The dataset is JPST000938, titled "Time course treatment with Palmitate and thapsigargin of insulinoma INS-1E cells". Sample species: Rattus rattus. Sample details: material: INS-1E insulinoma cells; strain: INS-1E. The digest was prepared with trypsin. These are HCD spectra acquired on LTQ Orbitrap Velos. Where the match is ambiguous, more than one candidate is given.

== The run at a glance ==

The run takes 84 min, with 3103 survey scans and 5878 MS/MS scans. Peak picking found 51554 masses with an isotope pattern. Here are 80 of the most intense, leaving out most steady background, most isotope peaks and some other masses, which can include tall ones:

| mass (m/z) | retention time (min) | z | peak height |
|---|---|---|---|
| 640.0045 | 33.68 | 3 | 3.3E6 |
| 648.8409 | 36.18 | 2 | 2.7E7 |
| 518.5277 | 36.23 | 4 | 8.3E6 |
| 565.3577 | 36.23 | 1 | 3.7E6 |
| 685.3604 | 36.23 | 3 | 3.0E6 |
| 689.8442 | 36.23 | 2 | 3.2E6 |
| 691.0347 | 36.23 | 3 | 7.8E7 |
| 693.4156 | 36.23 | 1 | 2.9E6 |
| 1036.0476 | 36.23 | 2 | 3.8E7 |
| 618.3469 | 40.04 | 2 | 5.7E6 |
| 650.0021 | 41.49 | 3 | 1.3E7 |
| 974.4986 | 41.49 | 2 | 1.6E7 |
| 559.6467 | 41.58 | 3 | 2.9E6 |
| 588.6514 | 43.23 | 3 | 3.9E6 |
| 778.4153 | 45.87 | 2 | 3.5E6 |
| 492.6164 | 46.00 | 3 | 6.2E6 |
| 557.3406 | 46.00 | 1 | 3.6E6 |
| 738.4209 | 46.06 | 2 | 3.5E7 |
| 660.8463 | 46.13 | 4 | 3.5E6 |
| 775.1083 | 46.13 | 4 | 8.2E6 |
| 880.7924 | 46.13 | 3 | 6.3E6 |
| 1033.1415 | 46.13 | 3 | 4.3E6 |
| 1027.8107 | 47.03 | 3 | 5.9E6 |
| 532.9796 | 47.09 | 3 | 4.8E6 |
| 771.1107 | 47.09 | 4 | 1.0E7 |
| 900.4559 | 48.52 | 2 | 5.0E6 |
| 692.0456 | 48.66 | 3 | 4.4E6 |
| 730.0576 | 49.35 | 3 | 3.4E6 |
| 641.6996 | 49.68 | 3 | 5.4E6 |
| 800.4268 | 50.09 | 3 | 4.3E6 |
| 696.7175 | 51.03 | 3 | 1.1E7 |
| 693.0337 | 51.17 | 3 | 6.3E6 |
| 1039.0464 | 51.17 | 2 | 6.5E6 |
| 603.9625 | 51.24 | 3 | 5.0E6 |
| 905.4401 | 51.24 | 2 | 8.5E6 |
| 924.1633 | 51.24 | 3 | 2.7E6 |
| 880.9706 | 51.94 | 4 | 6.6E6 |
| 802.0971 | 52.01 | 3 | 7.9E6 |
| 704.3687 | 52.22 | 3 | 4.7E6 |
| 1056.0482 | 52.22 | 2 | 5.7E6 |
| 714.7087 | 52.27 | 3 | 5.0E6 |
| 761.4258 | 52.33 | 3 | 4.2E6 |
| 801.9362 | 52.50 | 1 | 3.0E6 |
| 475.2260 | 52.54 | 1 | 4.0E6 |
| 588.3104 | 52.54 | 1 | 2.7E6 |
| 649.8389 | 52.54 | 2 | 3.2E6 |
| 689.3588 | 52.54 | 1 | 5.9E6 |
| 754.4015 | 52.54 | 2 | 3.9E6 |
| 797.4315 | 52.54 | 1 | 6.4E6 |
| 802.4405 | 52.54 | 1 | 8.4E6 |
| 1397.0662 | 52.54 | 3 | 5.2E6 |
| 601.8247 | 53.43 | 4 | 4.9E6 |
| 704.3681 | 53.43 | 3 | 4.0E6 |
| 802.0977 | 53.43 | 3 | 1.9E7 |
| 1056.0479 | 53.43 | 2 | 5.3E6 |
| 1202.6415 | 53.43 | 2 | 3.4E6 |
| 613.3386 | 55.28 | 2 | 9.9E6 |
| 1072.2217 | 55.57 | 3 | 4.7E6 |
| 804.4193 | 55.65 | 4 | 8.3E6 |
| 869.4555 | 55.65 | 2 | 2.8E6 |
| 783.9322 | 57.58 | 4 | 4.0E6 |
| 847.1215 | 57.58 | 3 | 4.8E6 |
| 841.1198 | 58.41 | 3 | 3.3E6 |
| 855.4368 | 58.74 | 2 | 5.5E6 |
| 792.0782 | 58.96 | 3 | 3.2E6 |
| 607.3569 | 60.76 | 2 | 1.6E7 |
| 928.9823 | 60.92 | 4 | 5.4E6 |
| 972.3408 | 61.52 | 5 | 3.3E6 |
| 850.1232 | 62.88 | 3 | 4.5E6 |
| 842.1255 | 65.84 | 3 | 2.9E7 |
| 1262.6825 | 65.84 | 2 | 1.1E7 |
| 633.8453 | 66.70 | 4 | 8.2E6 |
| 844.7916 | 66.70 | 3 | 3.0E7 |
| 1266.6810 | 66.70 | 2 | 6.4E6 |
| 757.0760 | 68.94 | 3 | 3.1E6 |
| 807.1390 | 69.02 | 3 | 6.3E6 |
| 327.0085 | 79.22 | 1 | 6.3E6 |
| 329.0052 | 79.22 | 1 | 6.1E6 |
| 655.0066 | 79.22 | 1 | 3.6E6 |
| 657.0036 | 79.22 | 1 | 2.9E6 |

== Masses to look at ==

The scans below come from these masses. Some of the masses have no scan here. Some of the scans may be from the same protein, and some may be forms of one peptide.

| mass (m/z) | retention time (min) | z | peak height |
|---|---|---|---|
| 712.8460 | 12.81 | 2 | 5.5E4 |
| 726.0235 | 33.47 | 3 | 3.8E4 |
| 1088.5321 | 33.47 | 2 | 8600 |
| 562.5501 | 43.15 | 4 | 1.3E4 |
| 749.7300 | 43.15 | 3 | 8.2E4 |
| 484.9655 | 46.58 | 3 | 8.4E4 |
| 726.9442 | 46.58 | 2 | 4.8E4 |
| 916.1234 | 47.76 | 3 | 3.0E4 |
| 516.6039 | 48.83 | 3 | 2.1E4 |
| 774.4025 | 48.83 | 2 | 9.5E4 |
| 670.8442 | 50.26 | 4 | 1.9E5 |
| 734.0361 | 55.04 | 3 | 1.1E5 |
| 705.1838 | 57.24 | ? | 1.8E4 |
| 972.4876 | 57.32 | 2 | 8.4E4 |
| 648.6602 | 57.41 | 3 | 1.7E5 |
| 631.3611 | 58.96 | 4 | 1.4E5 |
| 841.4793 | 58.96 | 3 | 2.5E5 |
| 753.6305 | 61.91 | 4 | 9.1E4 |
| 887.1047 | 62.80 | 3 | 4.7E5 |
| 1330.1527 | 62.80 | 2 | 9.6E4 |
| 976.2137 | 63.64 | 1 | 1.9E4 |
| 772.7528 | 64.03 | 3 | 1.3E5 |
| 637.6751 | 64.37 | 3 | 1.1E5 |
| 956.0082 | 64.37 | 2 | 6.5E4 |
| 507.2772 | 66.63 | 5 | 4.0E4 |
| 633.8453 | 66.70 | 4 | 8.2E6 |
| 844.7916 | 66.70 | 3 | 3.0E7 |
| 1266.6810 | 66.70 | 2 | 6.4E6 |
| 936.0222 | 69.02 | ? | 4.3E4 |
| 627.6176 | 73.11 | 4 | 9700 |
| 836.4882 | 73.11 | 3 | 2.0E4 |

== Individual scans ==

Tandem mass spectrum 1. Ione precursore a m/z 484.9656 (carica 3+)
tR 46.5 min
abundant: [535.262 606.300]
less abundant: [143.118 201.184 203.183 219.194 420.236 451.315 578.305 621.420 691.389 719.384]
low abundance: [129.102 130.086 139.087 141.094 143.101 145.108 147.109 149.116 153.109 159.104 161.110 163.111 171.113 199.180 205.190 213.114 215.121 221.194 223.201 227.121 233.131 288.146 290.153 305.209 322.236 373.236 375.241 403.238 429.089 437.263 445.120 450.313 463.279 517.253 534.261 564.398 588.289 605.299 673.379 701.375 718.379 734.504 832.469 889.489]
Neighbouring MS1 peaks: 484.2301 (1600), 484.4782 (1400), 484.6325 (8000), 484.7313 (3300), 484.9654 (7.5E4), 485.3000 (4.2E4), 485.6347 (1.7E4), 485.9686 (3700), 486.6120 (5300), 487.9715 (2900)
Marked peaks: 451.32 [y1 +K[iTRAQ8plex]] | 564.40 [y2 +L] | 621.42 [y3 +G] | 734.50 [y4 +I] | 420.24 [b1 +[iTRAQ8plex]-D] | 535.26 [b2 +D] | 606.30 [b3 +A] | 719.38 [b4 +L] | 832.47 [b5 +I] | 889.49 [b6 +G] | 517.25 [b2-H2O] | 588.29 [b3-H2O] | 701.38 [b4-H2O] | 578.31 [a3] | 691.39 [a4] | 143.12 [int(IG-CO)] | 171.11 [int(IG)] | 305.21 [intact tag]
Assignment: [iTRAQ8plex]-DDALIGLK[iTRAQ8plex]
Est. probability: 0.99

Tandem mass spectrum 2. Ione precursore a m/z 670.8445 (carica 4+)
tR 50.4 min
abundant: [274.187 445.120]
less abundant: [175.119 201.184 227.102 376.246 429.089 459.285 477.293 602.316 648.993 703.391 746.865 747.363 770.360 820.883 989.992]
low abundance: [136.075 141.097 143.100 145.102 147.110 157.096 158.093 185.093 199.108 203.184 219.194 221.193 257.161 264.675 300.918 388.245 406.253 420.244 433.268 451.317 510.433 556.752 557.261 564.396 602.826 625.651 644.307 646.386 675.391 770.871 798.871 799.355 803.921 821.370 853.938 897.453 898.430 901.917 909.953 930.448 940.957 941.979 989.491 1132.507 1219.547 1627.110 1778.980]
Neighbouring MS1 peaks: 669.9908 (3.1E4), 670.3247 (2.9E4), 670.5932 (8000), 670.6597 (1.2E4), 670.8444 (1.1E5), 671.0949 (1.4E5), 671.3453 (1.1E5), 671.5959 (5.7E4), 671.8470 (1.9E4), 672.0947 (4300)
Marked peaks: no ion series assigned
Assignment: no peptide assigned

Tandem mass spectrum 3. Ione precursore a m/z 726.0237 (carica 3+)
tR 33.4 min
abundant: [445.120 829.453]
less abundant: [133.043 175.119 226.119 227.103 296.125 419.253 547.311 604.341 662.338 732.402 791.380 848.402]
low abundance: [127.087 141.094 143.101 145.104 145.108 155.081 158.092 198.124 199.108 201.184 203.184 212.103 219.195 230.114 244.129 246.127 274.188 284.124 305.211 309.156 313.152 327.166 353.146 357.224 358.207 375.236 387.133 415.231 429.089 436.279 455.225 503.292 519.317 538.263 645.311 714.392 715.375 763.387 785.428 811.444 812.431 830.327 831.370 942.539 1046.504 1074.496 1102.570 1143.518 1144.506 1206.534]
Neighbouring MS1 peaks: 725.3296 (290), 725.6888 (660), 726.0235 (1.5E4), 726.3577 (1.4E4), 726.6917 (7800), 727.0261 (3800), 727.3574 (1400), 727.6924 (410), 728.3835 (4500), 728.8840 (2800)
Marked peaks: 175.12 [y1 +R] | 274.19 [y2 +V] | 375.24 [y3 +T] | 503.29 [y4 +Q] | 604.34 [y5 +T] | 732.40 [y6 +Q] | 829.45 [y7 +P] | 415.23 [y7++] | 942.54 [y8 +I] | 1102.57 [y9 +C[Carbamidomethyl]] | 419.25 [b1 +[iTRAQ8plex]-N] | 547.31 [b2 +Q] | 662.34 [b3 +D] | 791.38 [b4 +E] | 848.40 [b5 +G] | 1074.50 [b7 +PE] | 158.09 [y1-NH3] | 357.22 [y3-H2O] | 358.21 [y3-NH3] | 714.39 [y6-H2O] | 715.38 [y6-NH3] | 811.44 [y7-H2O] | 812.43 [y7-NH3] | 645.31 [b3-NH3] | 831.37 [b5-NH3] | 519.32 [a2] | 763.39 [a4] | 1046.50 [a7] | 127.09 [int(GP-CO)] | 155.08 [int(GP)] | 198.12 [int(PQ-CO)] | 199.11 [int(PE-CO)] | 212.10 [int(QT-H2O)] | 226.12 [int(PQ)] | 227.10 [int(PE)] | 230.11 [int(QT)] | 284.12 [int(EGP)] | 309.16 [int(PQT-H2O)] | 327.17 [int(PQT)] | 387.13 [int(PEC[Carbamidomethyl])] | 455.23 [int(PQTQ)] | 133.04 [C(cam) immonium] | 305.21 [intact tag]
Assignment: [iTRAQ8plex]-NQDEGPEC[Carbamidomethyl]IPQTQTVR
Est. probability: 0.99

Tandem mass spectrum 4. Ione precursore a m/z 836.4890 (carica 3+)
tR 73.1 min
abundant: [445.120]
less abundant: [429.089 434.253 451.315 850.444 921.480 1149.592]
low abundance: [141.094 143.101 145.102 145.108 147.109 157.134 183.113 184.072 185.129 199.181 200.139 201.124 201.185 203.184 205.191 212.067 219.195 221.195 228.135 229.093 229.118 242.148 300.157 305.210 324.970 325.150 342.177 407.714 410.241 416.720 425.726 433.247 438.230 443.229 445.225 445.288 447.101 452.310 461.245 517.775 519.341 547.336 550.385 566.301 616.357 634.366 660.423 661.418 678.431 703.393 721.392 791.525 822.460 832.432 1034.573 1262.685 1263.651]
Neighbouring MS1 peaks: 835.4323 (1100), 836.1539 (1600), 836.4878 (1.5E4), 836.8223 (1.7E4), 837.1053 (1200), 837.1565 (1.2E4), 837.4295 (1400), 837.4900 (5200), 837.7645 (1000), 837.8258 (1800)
Marked peaks: 451.32 [y1 +K[iTRAQ8plex]] | 550.39 [y2 +V] | 791.53 [y4 +LQ] | 434.25 [b1 +[iTRAQ8plex]-E] | 547.34 [b2 +I] | 634.37 [b3 +S] | 721.39 [b4 +S] | 850.44 [b5 +E] | 921.48 [b6 +A] | 1034.57 [b7 +I] | 1149.59 [b8 +D] | 1262.69 [b9 +L] | 660.42 [y3-H2O] | 661.42 [y3-NH3] | 616.36 [b3-H2O] | 703.39 [b4-H2O] | 832.43 [b5-H2O] | 519.34 [a2] | 300.16 [int(AID)] | 342.18 [int(INN)] | 305.21 [intact tag]
Assignment: [iTRAQ8plex]-EISSEAIDLINNLLQVK[iTRAQ8plex]
Est. probability: 0.99

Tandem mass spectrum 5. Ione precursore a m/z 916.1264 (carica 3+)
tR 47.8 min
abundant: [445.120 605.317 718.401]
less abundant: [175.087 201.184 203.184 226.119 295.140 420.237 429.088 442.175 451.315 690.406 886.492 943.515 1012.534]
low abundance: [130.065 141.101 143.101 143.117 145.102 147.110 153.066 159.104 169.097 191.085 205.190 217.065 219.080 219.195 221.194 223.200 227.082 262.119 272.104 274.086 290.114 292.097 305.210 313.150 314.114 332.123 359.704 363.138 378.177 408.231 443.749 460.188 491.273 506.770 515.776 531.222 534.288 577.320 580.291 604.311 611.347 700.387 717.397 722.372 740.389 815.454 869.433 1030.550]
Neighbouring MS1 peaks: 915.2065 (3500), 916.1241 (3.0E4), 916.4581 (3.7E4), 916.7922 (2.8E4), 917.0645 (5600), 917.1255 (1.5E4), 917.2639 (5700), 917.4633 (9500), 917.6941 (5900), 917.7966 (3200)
Marked peaks: 451.32 [y1 +K[iTRAQ8plex]] | 611.35 [y2 +C[Carbamidomethyl]] | 740.39 [y3 +E] | 869.43 [y4 +E] | 420.24 [b1 +[iTRAQ8plex]-D] | 491.27 [b2 +A] | 605.32 [b3 +N] | 718.40 [b4 +L] | 815.45 [b5 +P] | 886.49 [b6 +A] | 943.52 [b7 +G] | 1030.55 [b8 +S] | 722.37 [y3-H2O] | 700.39 [b4-H2O] | 1012.53 [b8-H2O] | 577.32 [a3] | 690.41 [a4] | 141.10 [int(PA-CO)] | 169.10 [int(PA)] | 191.09 [int(M[Oxidation]A-CO)] | 219.08 [int(M[Oxidation]A)] | 226.12 [int(PAG)] | 262.12 [int(SW[Oxidation]-CO)] | 272.10 [int(SW[Oxidation]-H2O)] | 274.09 [int(GSM[Oxidation]-H2O)] | 290.11 [int(SW[Oxidation])] | 292.10 [int(GSM[Oxidation])] | 313.15 [int(PAGS)] | 314.11 [int(W[Oxidation]E-H2O)] | 332.12 [int(W[Oxidation]E)] | 363.14 [int(AGSM[Oxidation])] | 460.19 [int(PAGSM[Oxidation])] | 531.22 [int(PAGSM[Oxidation]A)] | 305.21 [intact tag]
Assignment: [iTRAQ8plex]-DANLPAGSM[Oxidation]AAVGLSW[Oxidation]EEC[Carbamidomethyl]K[iTRAQ8plex]
Est. probability: 0.70

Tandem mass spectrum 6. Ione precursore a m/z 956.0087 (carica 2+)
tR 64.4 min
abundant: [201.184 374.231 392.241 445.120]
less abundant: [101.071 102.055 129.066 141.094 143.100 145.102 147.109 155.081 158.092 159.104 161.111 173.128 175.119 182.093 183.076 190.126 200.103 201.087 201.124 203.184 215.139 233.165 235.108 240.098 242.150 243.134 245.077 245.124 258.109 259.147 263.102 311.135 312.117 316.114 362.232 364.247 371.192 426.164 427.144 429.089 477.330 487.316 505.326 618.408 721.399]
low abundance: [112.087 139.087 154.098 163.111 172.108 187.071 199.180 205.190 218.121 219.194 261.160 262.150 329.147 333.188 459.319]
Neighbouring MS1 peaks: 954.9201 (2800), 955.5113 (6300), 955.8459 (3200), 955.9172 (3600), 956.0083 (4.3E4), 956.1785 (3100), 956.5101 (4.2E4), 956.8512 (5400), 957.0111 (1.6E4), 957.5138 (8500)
Marked peaks: 175.12 [y1 +R] | 262.15 [y2 +S] | 333.19 [y3 +A] | 721.40 [y6 +FLQ] | 392.24 [b1 +[iTRAQ8plex]-S] | 505.33 [b2 +I] | 618.41 [b3 +I] | 158.09 [y1-NH3] | 245.12 [y2-NH3] | 487.32 [b2-H2O] | 364.25 [a1] | 477.33 [a2] | 311.14 [int(EQA-H2O)] | 316.11 [int(AED)] | 329.15 [int(EQA)] | 371.19 [int(IEQ)] | 101.07 [Q immonium] | 102.06 [E immonium] | 112.09 [R-NH3 immonium]
Assignment: [iTRAQ8plex]-SIIEQAEDFLQASR
Est. probability: 0.99

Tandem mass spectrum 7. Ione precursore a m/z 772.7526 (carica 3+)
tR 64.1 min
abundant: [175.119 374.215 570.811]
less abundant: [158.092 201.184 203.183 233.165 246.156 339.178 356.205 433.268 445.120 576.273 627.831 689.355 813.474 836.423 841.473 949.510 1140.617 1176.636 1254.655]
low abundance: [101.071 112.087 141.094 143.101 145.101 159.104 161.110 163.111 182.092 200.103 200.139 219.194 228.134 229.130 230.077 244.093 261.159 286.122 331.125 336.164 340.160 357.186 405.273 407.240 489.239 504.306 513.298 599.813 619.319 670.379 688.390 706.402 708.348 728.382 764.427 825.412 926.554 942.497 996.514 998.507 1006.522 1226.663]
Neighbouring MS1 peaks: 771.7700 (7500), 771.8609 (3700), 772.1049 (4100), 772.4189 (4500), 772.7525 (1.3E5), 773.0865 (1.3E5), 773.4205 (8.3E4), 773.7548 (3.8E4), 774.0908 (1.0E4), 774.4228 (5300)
Marked peaks: no ion series assigned
Assignment: unknown

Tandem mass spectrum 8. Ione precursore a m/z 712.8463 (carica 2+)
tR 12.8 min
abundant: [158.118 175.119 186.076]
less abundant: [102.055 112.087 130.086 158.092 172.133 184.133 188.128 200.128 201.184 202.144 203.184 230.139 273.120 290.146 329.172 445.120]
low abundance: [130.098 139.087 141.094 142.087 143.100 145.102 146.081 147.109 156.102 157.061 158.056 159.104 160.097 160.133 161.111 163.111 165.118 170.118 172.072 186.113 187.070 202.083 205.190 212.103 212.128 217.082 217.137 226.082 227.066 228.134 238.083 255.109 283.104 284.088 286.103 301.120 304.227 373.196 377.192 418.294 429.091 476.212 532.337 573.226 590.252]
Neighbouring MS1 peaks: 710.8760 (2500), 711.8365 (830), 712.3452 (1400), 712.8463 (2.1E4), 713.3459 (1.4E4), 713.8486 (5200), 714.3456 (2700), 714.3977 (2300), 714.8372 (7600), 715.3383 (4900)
Marked peaks: 175.12 [y1 +R] | 290.15 [y2 +D] | 476.21 [y4 +GE] | 590.25 [y5 +N] | 418.29 [b1 +[iTRAQ8plex]-L] | 532.34 [b2 +N] | 158.09 [y1-NH3] | 273.12 [y2-NH3] | 573.23 [y5-NH3] | 102.06 [E immonium] | 112.09 [R-NH3 immonium]
Assignment: [iTRAQ8plex]-LNSSENGEDR
Est. probability: 0.99

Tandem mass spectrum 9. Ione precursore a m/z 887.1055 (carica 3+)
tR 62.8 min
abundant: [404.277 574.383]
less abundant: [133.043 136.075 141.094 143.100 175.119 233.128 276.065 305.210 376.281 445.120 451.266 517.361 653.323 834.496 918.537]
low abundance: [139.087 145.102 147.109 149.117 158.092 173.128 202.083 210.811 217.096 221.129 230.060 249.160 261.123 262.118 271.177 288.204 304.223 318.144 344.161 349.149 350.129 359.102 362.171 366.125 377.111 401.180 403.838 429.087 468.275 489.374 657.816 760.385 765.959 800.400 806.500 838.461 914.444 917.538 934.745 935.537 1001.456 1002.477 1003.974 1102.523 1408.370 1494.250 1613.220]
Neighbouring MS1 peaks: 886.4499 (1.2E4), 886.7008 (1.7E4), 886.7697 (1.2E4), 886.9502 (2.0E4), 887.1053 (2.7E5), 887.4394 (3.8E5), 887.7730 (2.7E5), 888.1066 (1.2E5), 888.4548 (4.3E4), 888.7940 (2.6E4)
Marked peaks: 175.12 [y1 +R] | 288.20 [y2 +I] | 451.27 [y3 +Y] | 653.32 [y5 +SD] | 800.40 [y6 +F] | 914.44 [y7 +N] | 1001.46 [y8 +S] | 1102.52 [y9 +T] | 404.28 [b1 +[iTRAQ8plex]-V] | 517.36 [b2 +L] | 574.38 [b3 +G] | 834.50 [b5 +PY] | 935.54 [b6 +T] | 158.09 [y1-NH3] | 271.18 [y2-NH3] | 917.54 [b6-H2O] | 376.28 [a1] | 489.37 [a2] | 806.50 [a5] | 202.08 [int(SN)] | 233.13 [int(PY-CO)] | 261.12 [int(PY)] | 262.12 [int(NF)] | 276.07 [int(C[Carbamidomethyl]D)] | 318.14 [int(GPY)] | 344.16 [int(PYT-H2O)] | 349.15 [int(SNF)] | 350.13 [int(FSD)] | 359.10 [int(C[Carbamidomethyl]DT-H2O)] | 362.17 [int(PYT)] | 366.13 [int(SDY)] | 377.11 [int(C[Carbamidomethyl]DT)] | 133.04 [C(cam) immonium] | 136.08 [Y immonium] | 305.21 [intact tag] | 918.54 [b6-H2O isotope]
Assignment: [iTRAQ8plex]-VLGPYTFSIC[Carbamidomethyl]DTSNFSDYIR
Est. probability: 0.99

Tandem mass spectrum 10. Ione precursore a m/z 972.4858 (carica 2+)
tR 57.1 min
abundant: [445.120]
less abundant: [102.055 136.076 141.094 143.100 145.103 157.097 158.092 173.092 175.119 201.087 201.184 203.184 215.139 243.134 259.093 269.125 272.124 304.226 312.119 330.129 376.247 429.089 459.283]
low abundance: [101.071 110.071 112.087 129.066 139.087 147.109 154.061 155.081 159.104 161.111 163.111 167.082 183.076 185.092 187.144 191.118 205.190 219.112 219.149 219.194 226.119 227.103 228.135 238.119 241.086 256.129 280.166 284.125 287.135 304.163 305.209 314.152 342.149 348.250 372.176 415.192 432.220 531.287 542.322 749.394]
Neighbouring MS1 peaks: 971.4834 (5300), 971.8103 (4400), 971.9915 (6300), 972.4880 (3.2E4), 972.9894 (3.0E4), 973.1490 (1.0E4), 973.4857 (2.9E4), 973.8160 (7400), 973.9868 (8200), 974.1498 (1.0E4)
Marked peaks: 175.12 [y1 +R] | 304.16 [y2 +E] | 432.22 [y4 +GA] | 531.29 [y5 +V] | 749.39 [y7 +AF] | 376.25 [b1 +[iTRAQ8plex]-A] | 158.09 [y1-NH3] | 287.14 [y2-NH3] | 415.19 [y4-NH3] | 459.28 [b2-CH4SO] | 102.06 [E immonium] | 112.09 [R-NH3 immonium] | 305.21 [intact tag]
Assignment: [iTRAQ8plex]-AM[Oxidation]TLEEAEAFVGAER
Est. probability: 0.90

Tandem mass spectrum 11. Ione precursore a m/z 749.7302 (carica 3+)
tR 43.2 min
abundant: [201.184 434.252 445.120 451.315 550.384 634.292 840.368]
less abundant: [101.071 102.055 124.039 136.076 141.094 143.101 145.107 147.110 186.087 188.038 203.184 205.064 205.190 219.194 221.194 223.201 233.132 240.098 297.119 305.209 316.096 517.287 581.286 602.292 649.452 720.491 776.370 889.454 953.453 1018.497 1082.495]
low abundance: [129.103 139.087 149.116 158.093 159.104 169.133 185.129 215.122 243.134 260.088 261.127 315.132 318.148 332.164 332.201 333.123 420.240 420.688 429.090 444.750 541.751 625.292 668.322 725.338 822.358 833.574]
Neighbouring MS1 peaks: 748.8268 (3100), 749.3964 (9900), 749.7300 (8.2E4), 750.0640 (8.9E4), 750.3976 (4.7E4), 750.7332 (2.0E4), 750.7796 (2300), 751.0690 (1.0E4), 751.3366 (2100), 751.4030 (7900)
Marked peaks: 451.32 [y1 +K[iTRAQ8plex]] | 550.38 [y2 +V] | 649.45 [y3 +V] | 720.49 [y4 +A] | 833.57 [y5 +L] | 434.25 [b1 +[iTRAQ8plex]-E] | 581.29 [b2 +M[Oxidation]] | 668.32 [b3 +S] | 725.34 [b4 +G] | 840.37 [b5 +D] | 953.45 [b6 +L] | 1082.50 [b7 +E] | 517.29 [b2-CH4SO] | 776.37 [b5-CH4SO] | 822.36 [b5-H2O] | 889.45 [b6-CH4SO] | 1018.50 [b7-CH4SO] | 260.09 [int(SGD)] | 297.12 [int(EQG-H2O)] | 315.13 [int(EQG)] | 318.15 [int(GM[Oxidation]L)] | 332.16 [int(M[Oxidation]LA)] | 333.12 [int(QGM[Oxidation])] | 101.07 [Q immonium] | 102.06 [E immonium] | 305.21 [intact tag]
Assignment: [iTRAQ8plex]-EM[Oxidation]SGDLEQGM[Oxidation]LAVVK[iTRAQ8plex]
Est. probability: 0.99

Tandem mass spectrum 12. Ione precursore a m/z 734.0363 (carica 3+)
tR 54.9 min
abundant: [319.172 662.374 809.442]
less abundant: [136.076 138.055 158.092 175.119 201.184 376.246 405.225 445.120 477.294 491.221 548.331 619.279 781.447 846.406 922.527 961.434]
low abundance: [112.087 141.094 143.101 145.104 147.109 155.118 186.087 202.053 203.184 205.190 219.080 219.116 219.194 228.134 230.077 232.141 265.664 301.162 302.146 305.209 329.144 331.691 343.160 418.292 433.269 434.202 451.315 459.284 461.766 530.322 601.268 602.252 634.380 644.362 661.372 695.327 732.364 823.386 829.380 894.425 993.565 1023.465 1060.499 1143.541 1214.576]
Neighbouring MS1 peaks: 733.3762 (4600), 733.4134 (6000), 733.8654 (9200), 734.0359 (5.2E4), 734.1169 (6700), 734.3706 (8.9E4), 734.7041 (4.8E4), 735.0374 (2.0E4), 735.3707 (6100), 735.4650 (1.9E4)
Marked peaks: 175.12 [y1 +R] | 232.14 [y2 +G] | 319.17 [y3 +S] | 434.20 [y4 +D] | 491.22 [y5 +G] | 619.28 [y6 +Q] | 732.36 [y7 +L] | 846.41 [y8 +N] | 961.43 [y9 +D] | 1060.50 [y10 +V] | 376.25 [b1 +[iTRAQ8plex]-A] | 477.29 [b2 +T] | 548.33 [b3 +A] | 662.37 [b4 +N] | 809.44 [b5 +F] | 922.53 [b6 +L] | 993.57 [b7 +A] | 158.09 [y1-NH3] | 301.16 [y3-H2O] | 302.15 [y3-NH3] | 601.27 [y6-H2O] | 602.25 [y6-NH3] | 829.38 [y8-NH3] | 1143.54 [y11-CH4SO] | 1214.58 [y12-CH4SO] | 459.28 [b2-H2O] | 530.32 [b3-H2O] | 644.36 [b4-H2O] | 634.38 [a4] | 781.45 [a5] | 186.09 [int(AN)] | 219.08 [int(AM[Oxidation])] | 228.13 [int(NL)] | 230.08 [int(DN)] | 329.14 [int(VDN)] | 343.16 [int(DNL)] | 112.09 [R-NH3 immonium] | 305.21 [intact tag]
Assignment: [iTRAQ8plex]-ATANFLAM[Oxidation]VDNLQGDSGR
Est. probability: 0.99

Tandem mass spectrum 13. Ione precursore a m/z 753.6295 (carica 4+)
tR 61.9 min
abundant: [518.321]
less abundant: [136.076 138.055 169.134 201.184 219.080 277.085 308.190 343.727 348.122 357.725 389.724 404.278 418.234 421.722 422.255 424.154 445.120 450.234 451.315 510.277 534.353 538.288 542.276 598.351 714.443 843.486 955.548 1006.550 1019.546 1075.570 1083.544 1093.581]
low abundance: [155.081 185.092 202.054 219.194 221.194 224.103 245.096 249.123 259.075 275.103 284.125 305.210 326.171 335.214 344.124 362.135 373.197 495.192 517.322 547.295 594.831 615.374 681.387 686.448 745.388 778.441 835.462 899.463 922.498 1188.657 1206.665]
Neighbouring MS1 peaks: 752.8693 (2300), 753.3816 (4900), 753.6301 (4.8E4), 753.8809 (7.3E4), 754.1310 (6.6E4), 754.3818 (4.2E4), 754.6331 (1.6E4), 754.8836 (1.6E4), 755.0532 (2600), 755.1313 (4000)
Marked peaks: 451.32 [y1 +K[iTRAQ8plex]] | 745.39 [y3 +M[Dioxidation]M] | 373.20 [y3++] | 421.72 [y4++ +P] | 899.46 [y5 +G] | 450.23 [y5++] | 1083.54 [y7 +PS] | 542.28 [y7++] | 404.28 [b1 +[iTRAQ8plex]-V] | 518.32 [b2 +N] | 615.37 [b3 +P] | 714.44 [b4 +V] | 843.49 [b5 +E] | 1006.55 [b6 +Y] | 1093.58 [b7 +S] | 1206.67 [b8 +I] | 598.35 [b3-NH3] | 1075.57 [b7-H2O] | 1188.66 [b8-H2O] | 686.45 [a4] | 155.08 [int(GP)] | 185.09 [int(PS)] | 219.08 [int(AM[Oxidation])] | 259.08 [int(M[Oxidation]E-H2O)] | 277.09 [int(M[Oxidation]E)] | 326.17 [int(PVE)] | 348.12 [int(AM[Oxidation]E)] | 424.15 [int(M[Oxidation]EF)] | 495.19 [int(AM[Oxidation]EF)] | 136.08 [Y immonium] | 305.21 [intact tag]
Assignment: [iTRAQ8plex]-VNPVEYSIAM[Oxidation]EFLDPSGPM[Dioxidation]MK[iTRAQ8plex]
Est. probability: 0.45
Other contenders: [iTRAQ8plex]-VNPVEYSIAM[Oxidation]EFLDPSGPMM[Dioxidation]K[iTRAQ8plex] (0.45)

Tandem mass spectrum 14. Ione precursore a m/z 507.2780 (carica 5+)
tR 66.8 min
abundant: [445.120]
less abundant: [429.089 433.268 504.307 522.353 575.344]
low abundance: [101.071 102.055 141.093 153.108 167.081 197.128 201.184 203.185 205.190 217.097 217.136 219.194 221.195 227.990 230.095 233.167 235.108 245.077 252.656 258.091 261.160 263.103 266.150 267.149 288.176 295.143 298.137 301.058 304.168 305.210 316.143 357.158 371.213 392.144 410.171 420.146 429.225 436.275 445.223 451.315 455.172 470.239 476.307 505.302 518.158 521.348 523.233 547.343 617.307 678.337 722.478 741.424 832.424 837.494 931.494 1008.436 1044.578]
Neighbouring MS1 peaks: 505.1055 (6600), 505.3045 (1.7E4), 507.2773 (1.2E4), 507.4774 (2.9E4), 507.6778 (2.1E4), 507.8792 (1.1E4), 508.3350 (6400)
Marked peaks: 451.32 [y1 +K[iTRAQ8plex]] | 522.35 [y2 +A] | 837.49 [y5 +DSI] | 433.27 [b1 +[iTRAQ8plex]-Q] | 504.31 [b2 +A] | 575.34 [b3 +A] | 832.42 [b5 +PC[Carbamidomethyl]] | 931.49 [b6 +V] | 1044.58 [b7 +L] | 476.31 [a2] | 547.34 [a3] | 298.14 [int(LDS-H2O)] | 316.14 [int(LDS)] | 357.16 [int(PC[Carbamidomethyl]V)] | 392.14 [int(FDE)] | 410.17 [int(FFD)] | 470.24 [int(PC[Carbamidomethyl]VL)] | 617.31 [int(PC[Carbamidomethyl]VLF)] | 101.07 [Q immonium] | 102.06 [E immonium] | 305.21 [intact tag] | 505.30 [b2 isotope]
Assignment: [iTRAQ8plex]-QAAPC[Carbamidomethyl]VLFFDELDSIAK[iTRAQ8plex]
Est. probability: 0.99

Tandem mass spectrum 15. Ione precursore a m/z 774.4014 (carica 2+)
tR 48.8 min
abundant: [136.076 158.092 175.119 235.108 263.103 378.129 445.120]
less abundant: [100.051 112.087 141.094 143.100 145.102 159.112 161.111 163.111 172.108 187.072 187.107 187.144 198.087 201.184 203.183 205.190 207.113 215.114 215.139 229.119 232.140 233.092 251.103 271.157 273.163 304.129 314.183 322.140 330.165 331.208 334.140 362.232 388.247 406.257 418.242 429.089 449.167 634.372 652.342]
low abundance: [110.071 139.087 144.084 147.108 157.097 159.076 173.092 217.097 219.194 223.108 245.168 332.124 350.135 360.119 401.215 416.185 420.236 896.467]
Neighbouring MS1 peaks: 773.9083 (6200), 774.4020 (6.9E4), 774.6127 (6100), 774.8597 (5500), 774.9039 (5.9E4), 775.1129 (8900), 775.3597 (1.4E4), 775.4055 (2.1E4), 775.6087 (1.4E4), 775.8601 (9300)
Marked peaks: 175.12 [y1 +R] | 232.14 [y2 +G] | 331.21 [y3 +V] | 418.24 [y4 +S] | 652.34 [y6 +AY] | 406.26 [b1 +[iTRAQ8plex]-T] | 634.37 [b3 +ID] | 896.47 [b5 +FD] | 158.09 [y1-NH3] | 215.11 [y2-NH3] | 314.18 [y3-NH3] | 401.22 [y4-NH3] | 304.13 [int(AYS-H2O)] | 322.14 [int(AYS)] | 334.14 [int(FDA)] | 350.14 [int(DAY)] | 378.13 [int(DFD)] | 449.17 [int(DFDA)] | 112.09 [R-NH3 immonium] | 136.08 [Y immonium]
Assignment: [iTRAQ8plex]-TIDFDAYSVGR
Est. probability: 0.99

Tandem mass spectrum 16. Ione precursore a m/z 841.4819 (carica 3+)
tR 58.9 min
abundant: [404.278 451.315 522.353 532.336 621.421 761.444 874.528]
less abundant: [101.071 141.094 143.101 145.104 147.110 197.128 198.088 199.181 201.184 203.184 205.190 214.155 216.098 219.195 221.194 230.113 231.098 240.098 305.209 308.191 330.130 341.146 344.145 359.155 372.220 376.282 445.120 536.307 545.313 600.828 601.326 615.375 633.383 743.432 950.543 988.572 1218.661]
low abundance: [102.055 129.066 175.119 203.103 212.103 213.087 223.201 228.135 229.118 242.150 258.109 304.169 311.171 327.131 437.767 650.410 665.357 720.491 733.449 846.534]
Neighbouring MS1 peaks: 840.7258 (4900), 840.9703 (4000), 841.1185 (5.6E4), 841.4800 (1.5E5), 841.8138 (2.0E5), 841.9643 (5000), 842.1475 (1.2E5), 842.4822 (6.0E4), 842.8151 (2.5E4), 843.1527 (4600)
Marked peaks: 451.32 [y1 +K[iTRAQ8plex]] | 522.35 [y2 +A] | 621.42 [y3 +V] | 720.49 [y4 +V] | 950.54 [y6 +DD] | 404.28 [b1 +[iTRAQ8plex]-V] | 532.34 [b2 +Q] | 633.38 [b3 +T] | 761.44 [b4 +Q] | 874.53 [b5 +L] | 988.57 [b6 +N] | 1218.66 [b8 +TE] | 615.38 [b3-H2O] | 743.43 [b4-H2O] | 376.28 [a1] | 733.45 [a4] | 846.53 [a5] | 198.09 [int(NT-H2O)] | 203.10 [int(TE-CO)] | 212.10 [int(QT-H2O)] | 213.09 [int(TE-H2O)] | 214.16 [int(QL-CO)] | 216.10 [int(NT)] | 228.14 [int(LN)] | 229.12 [int(ID)] | 230.11 [int(QT)] | 231.10 [int(TE)] | 240.10 [int(EQ-H2O)] | 242.15 [int(QL)] | 258.11 [int(EQ)] | 330.13 [int(DDV)] | 341.15 [int(TEQ-H2O)] | 344.15 [int(IDD)] | 359.16 [int(TEQ)] | 101.07 [Q immonium] | 102.06 [E immonium] | 305.21 [intact tag]
Assignment: [iTRAQ8plex]-VQTQLNTEQLIDDVVAK[iTRAQ8plex]
Est. probability: 0.99

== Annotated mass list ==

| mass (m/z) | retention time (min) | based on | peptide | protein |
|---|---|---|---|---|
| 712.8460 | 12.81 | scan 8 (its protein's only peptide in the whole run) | [iTRAQ8plex]-LNSSENGEDR | Rsrc2 (rests on one peptide) |
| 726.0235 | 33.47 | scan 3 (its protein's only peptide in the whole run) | [iTRAQ8plex]-NQDEGPEC[Carbamidomethyl]IPQTQTVR | Dsc2 (rests on one peptide) |
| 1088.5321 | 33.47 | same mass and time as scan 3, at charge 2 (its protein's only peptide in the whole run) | [iTRAQ8plex]-NQDEGPEC[Carbamidomethyl]IPQTQTVR | Dsc2 (rests on one peptide) |
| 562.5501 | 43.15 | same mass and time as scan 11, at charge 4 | [iTRAQ8plex]-EM[Oxidation]SGDLEQGM[Oxidation]LAVVK[iTRAQ8plex] | Anxa11 |
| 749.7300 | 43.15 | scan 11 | [iTRAQ8plex]-EM[Oxidation]SGDLEQGM[Oxidation]LAVVK[iTRAQ8plex] | Anxa11 |
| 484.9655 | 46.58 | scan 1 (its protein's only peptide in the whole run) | [iTRAQ8plex]-DDALIGLK[iTRAQ8plex] | Coq2 (rests on one peptide) |
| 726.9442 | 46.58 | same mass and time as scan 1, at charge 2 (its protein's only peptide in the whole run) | [iTRAQ8plex]-DDALIGLK[iTRAQ8plex] | Coq2 (rests on one peptide) |
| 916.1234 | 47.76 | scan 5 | [iTRAQ8plex]-DANLPAGSM[Oxidation]AAVGLSW[Oxidation]EEC[Carbamidomethyl]K[iTRAQ8plex] (uncertain) | Fasn, if the peptide is right |
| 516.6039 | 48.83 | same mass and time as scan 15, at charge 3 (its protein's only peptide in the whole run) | [iTRAQ8plex]-TIDFDAYSVGR | Crmp1 (rests on one peptide) |
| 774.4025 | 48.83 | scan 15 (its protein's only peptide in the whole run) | [iTRAQ8plex]-TIDFDAYSVGR | Crmp1 (rests on one peptide) |
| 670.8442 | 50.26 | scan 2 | unknown | - |
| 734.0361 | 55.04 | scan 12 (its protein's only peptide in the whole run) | [iTRAQ8plex]-ATANFLAM[Oxidation]VDNLQGDSGR | Bace2 (rests on one peptide) |
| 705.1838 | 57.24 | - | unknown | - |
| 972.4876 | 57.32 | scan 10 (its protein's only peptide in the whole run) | [iTRAQ8plex]-AM[Oxidation]TLEEAEAFVGAER | Plxnb2 (rests on one peptide) |
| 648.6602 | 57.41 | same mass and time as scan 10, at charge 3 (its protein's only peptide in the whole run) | [iTRAQ8plex]-AM[Oxidation]TLEEAEAFVGAER | Plxnb2 (rests on one peptide) |
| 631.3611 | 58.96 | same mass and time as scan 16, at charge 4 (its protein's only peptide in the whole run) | [iTRAQ8plex]-VQTQLNTEQLIDDVVAK[iTRAQ8plex] | Fyttd1 (rests on one peptide) |
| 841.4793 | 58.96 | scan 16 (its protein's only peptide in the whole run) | [iTRAQ8plex]-VQTQLNTEQLIDDVVAK[iTRAQ8plex] | Fyttd1 (rests on one peptide) |
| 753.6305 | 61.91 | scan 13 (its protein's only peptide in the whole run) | [iTRAQ8plex]-VNPVEYSIAM[Oxidation]EFLDPSGPM[Dioxidation]MK[iTRAQ8plex] (site uncertain) | Smpd4 (rests on one peptide) |
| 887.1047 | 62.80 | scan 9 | [iTRAQ8plex]-VLGPYTFSIC[Carbamidomethyl]DTSNFSDYIR | Uba1 |
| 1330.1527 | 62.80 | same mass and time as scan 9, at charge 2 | [iTRAQ8plex]-VLGPYTFSIC[Carbamidomethyl]DTSNFSDYIR | Uba1 |
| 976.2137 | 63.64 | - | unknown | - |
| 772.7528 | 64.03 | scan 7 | unknown | - |
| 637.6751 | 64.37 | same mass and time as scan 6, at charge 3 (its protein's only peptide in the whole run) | [iTRAQ8plex]-SIIEQAEDFLQASR | UPF0415 protein C7orf25 homolog (Q5M888) (rests on one peptide) |
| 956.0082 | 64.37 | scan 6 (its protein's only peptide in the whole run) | [iTRAQ8plex]-SIIEQAEDFLQASR | UPF0415 protein C7orf25 homolog (Q5M888) (rests on one peptide) |
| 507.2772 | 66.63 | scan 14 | [iTRAQ8plex]-QAAPC[Carbamidomethyl]VLFFDELDSIAK[iTRAQ8plex] | Vcp |
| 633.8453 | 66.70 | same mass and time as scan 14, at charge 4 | [iTRAQ8plex]-QAAPC[Carbamidomethyl]VLFFDELDSIAK[iTRAQ8plex] | Vcp |
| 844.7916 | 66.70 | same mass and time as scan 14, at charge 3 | [iTRAQ8plex]-QAAPC[Carbamidomethyl]VLFFDELDSIAK[iTRAQ8plex] | Vcp |
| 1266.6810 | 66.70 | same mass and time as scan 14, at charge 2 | [iTRAQ8plex]-QAAPC[Carbamidomethyl]VLFFDELDSIAK[iTRAQ8plex] | Vcp |
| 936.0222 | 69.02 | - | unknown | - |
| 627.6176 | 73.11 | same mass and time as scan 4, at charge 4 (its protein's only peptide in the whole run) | [iTRAQ8plex]-EISSEAIDLINNLLQVK[iTRAQ8plex] | Prkd3 (rests on one peptide) |
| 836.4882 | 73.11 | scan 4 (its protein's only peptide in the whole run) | [iTRAQ8plex]-EISSEAIDLINNLLQVK[iTRAQ8plex] | Prkd3 (rests on one peptide) |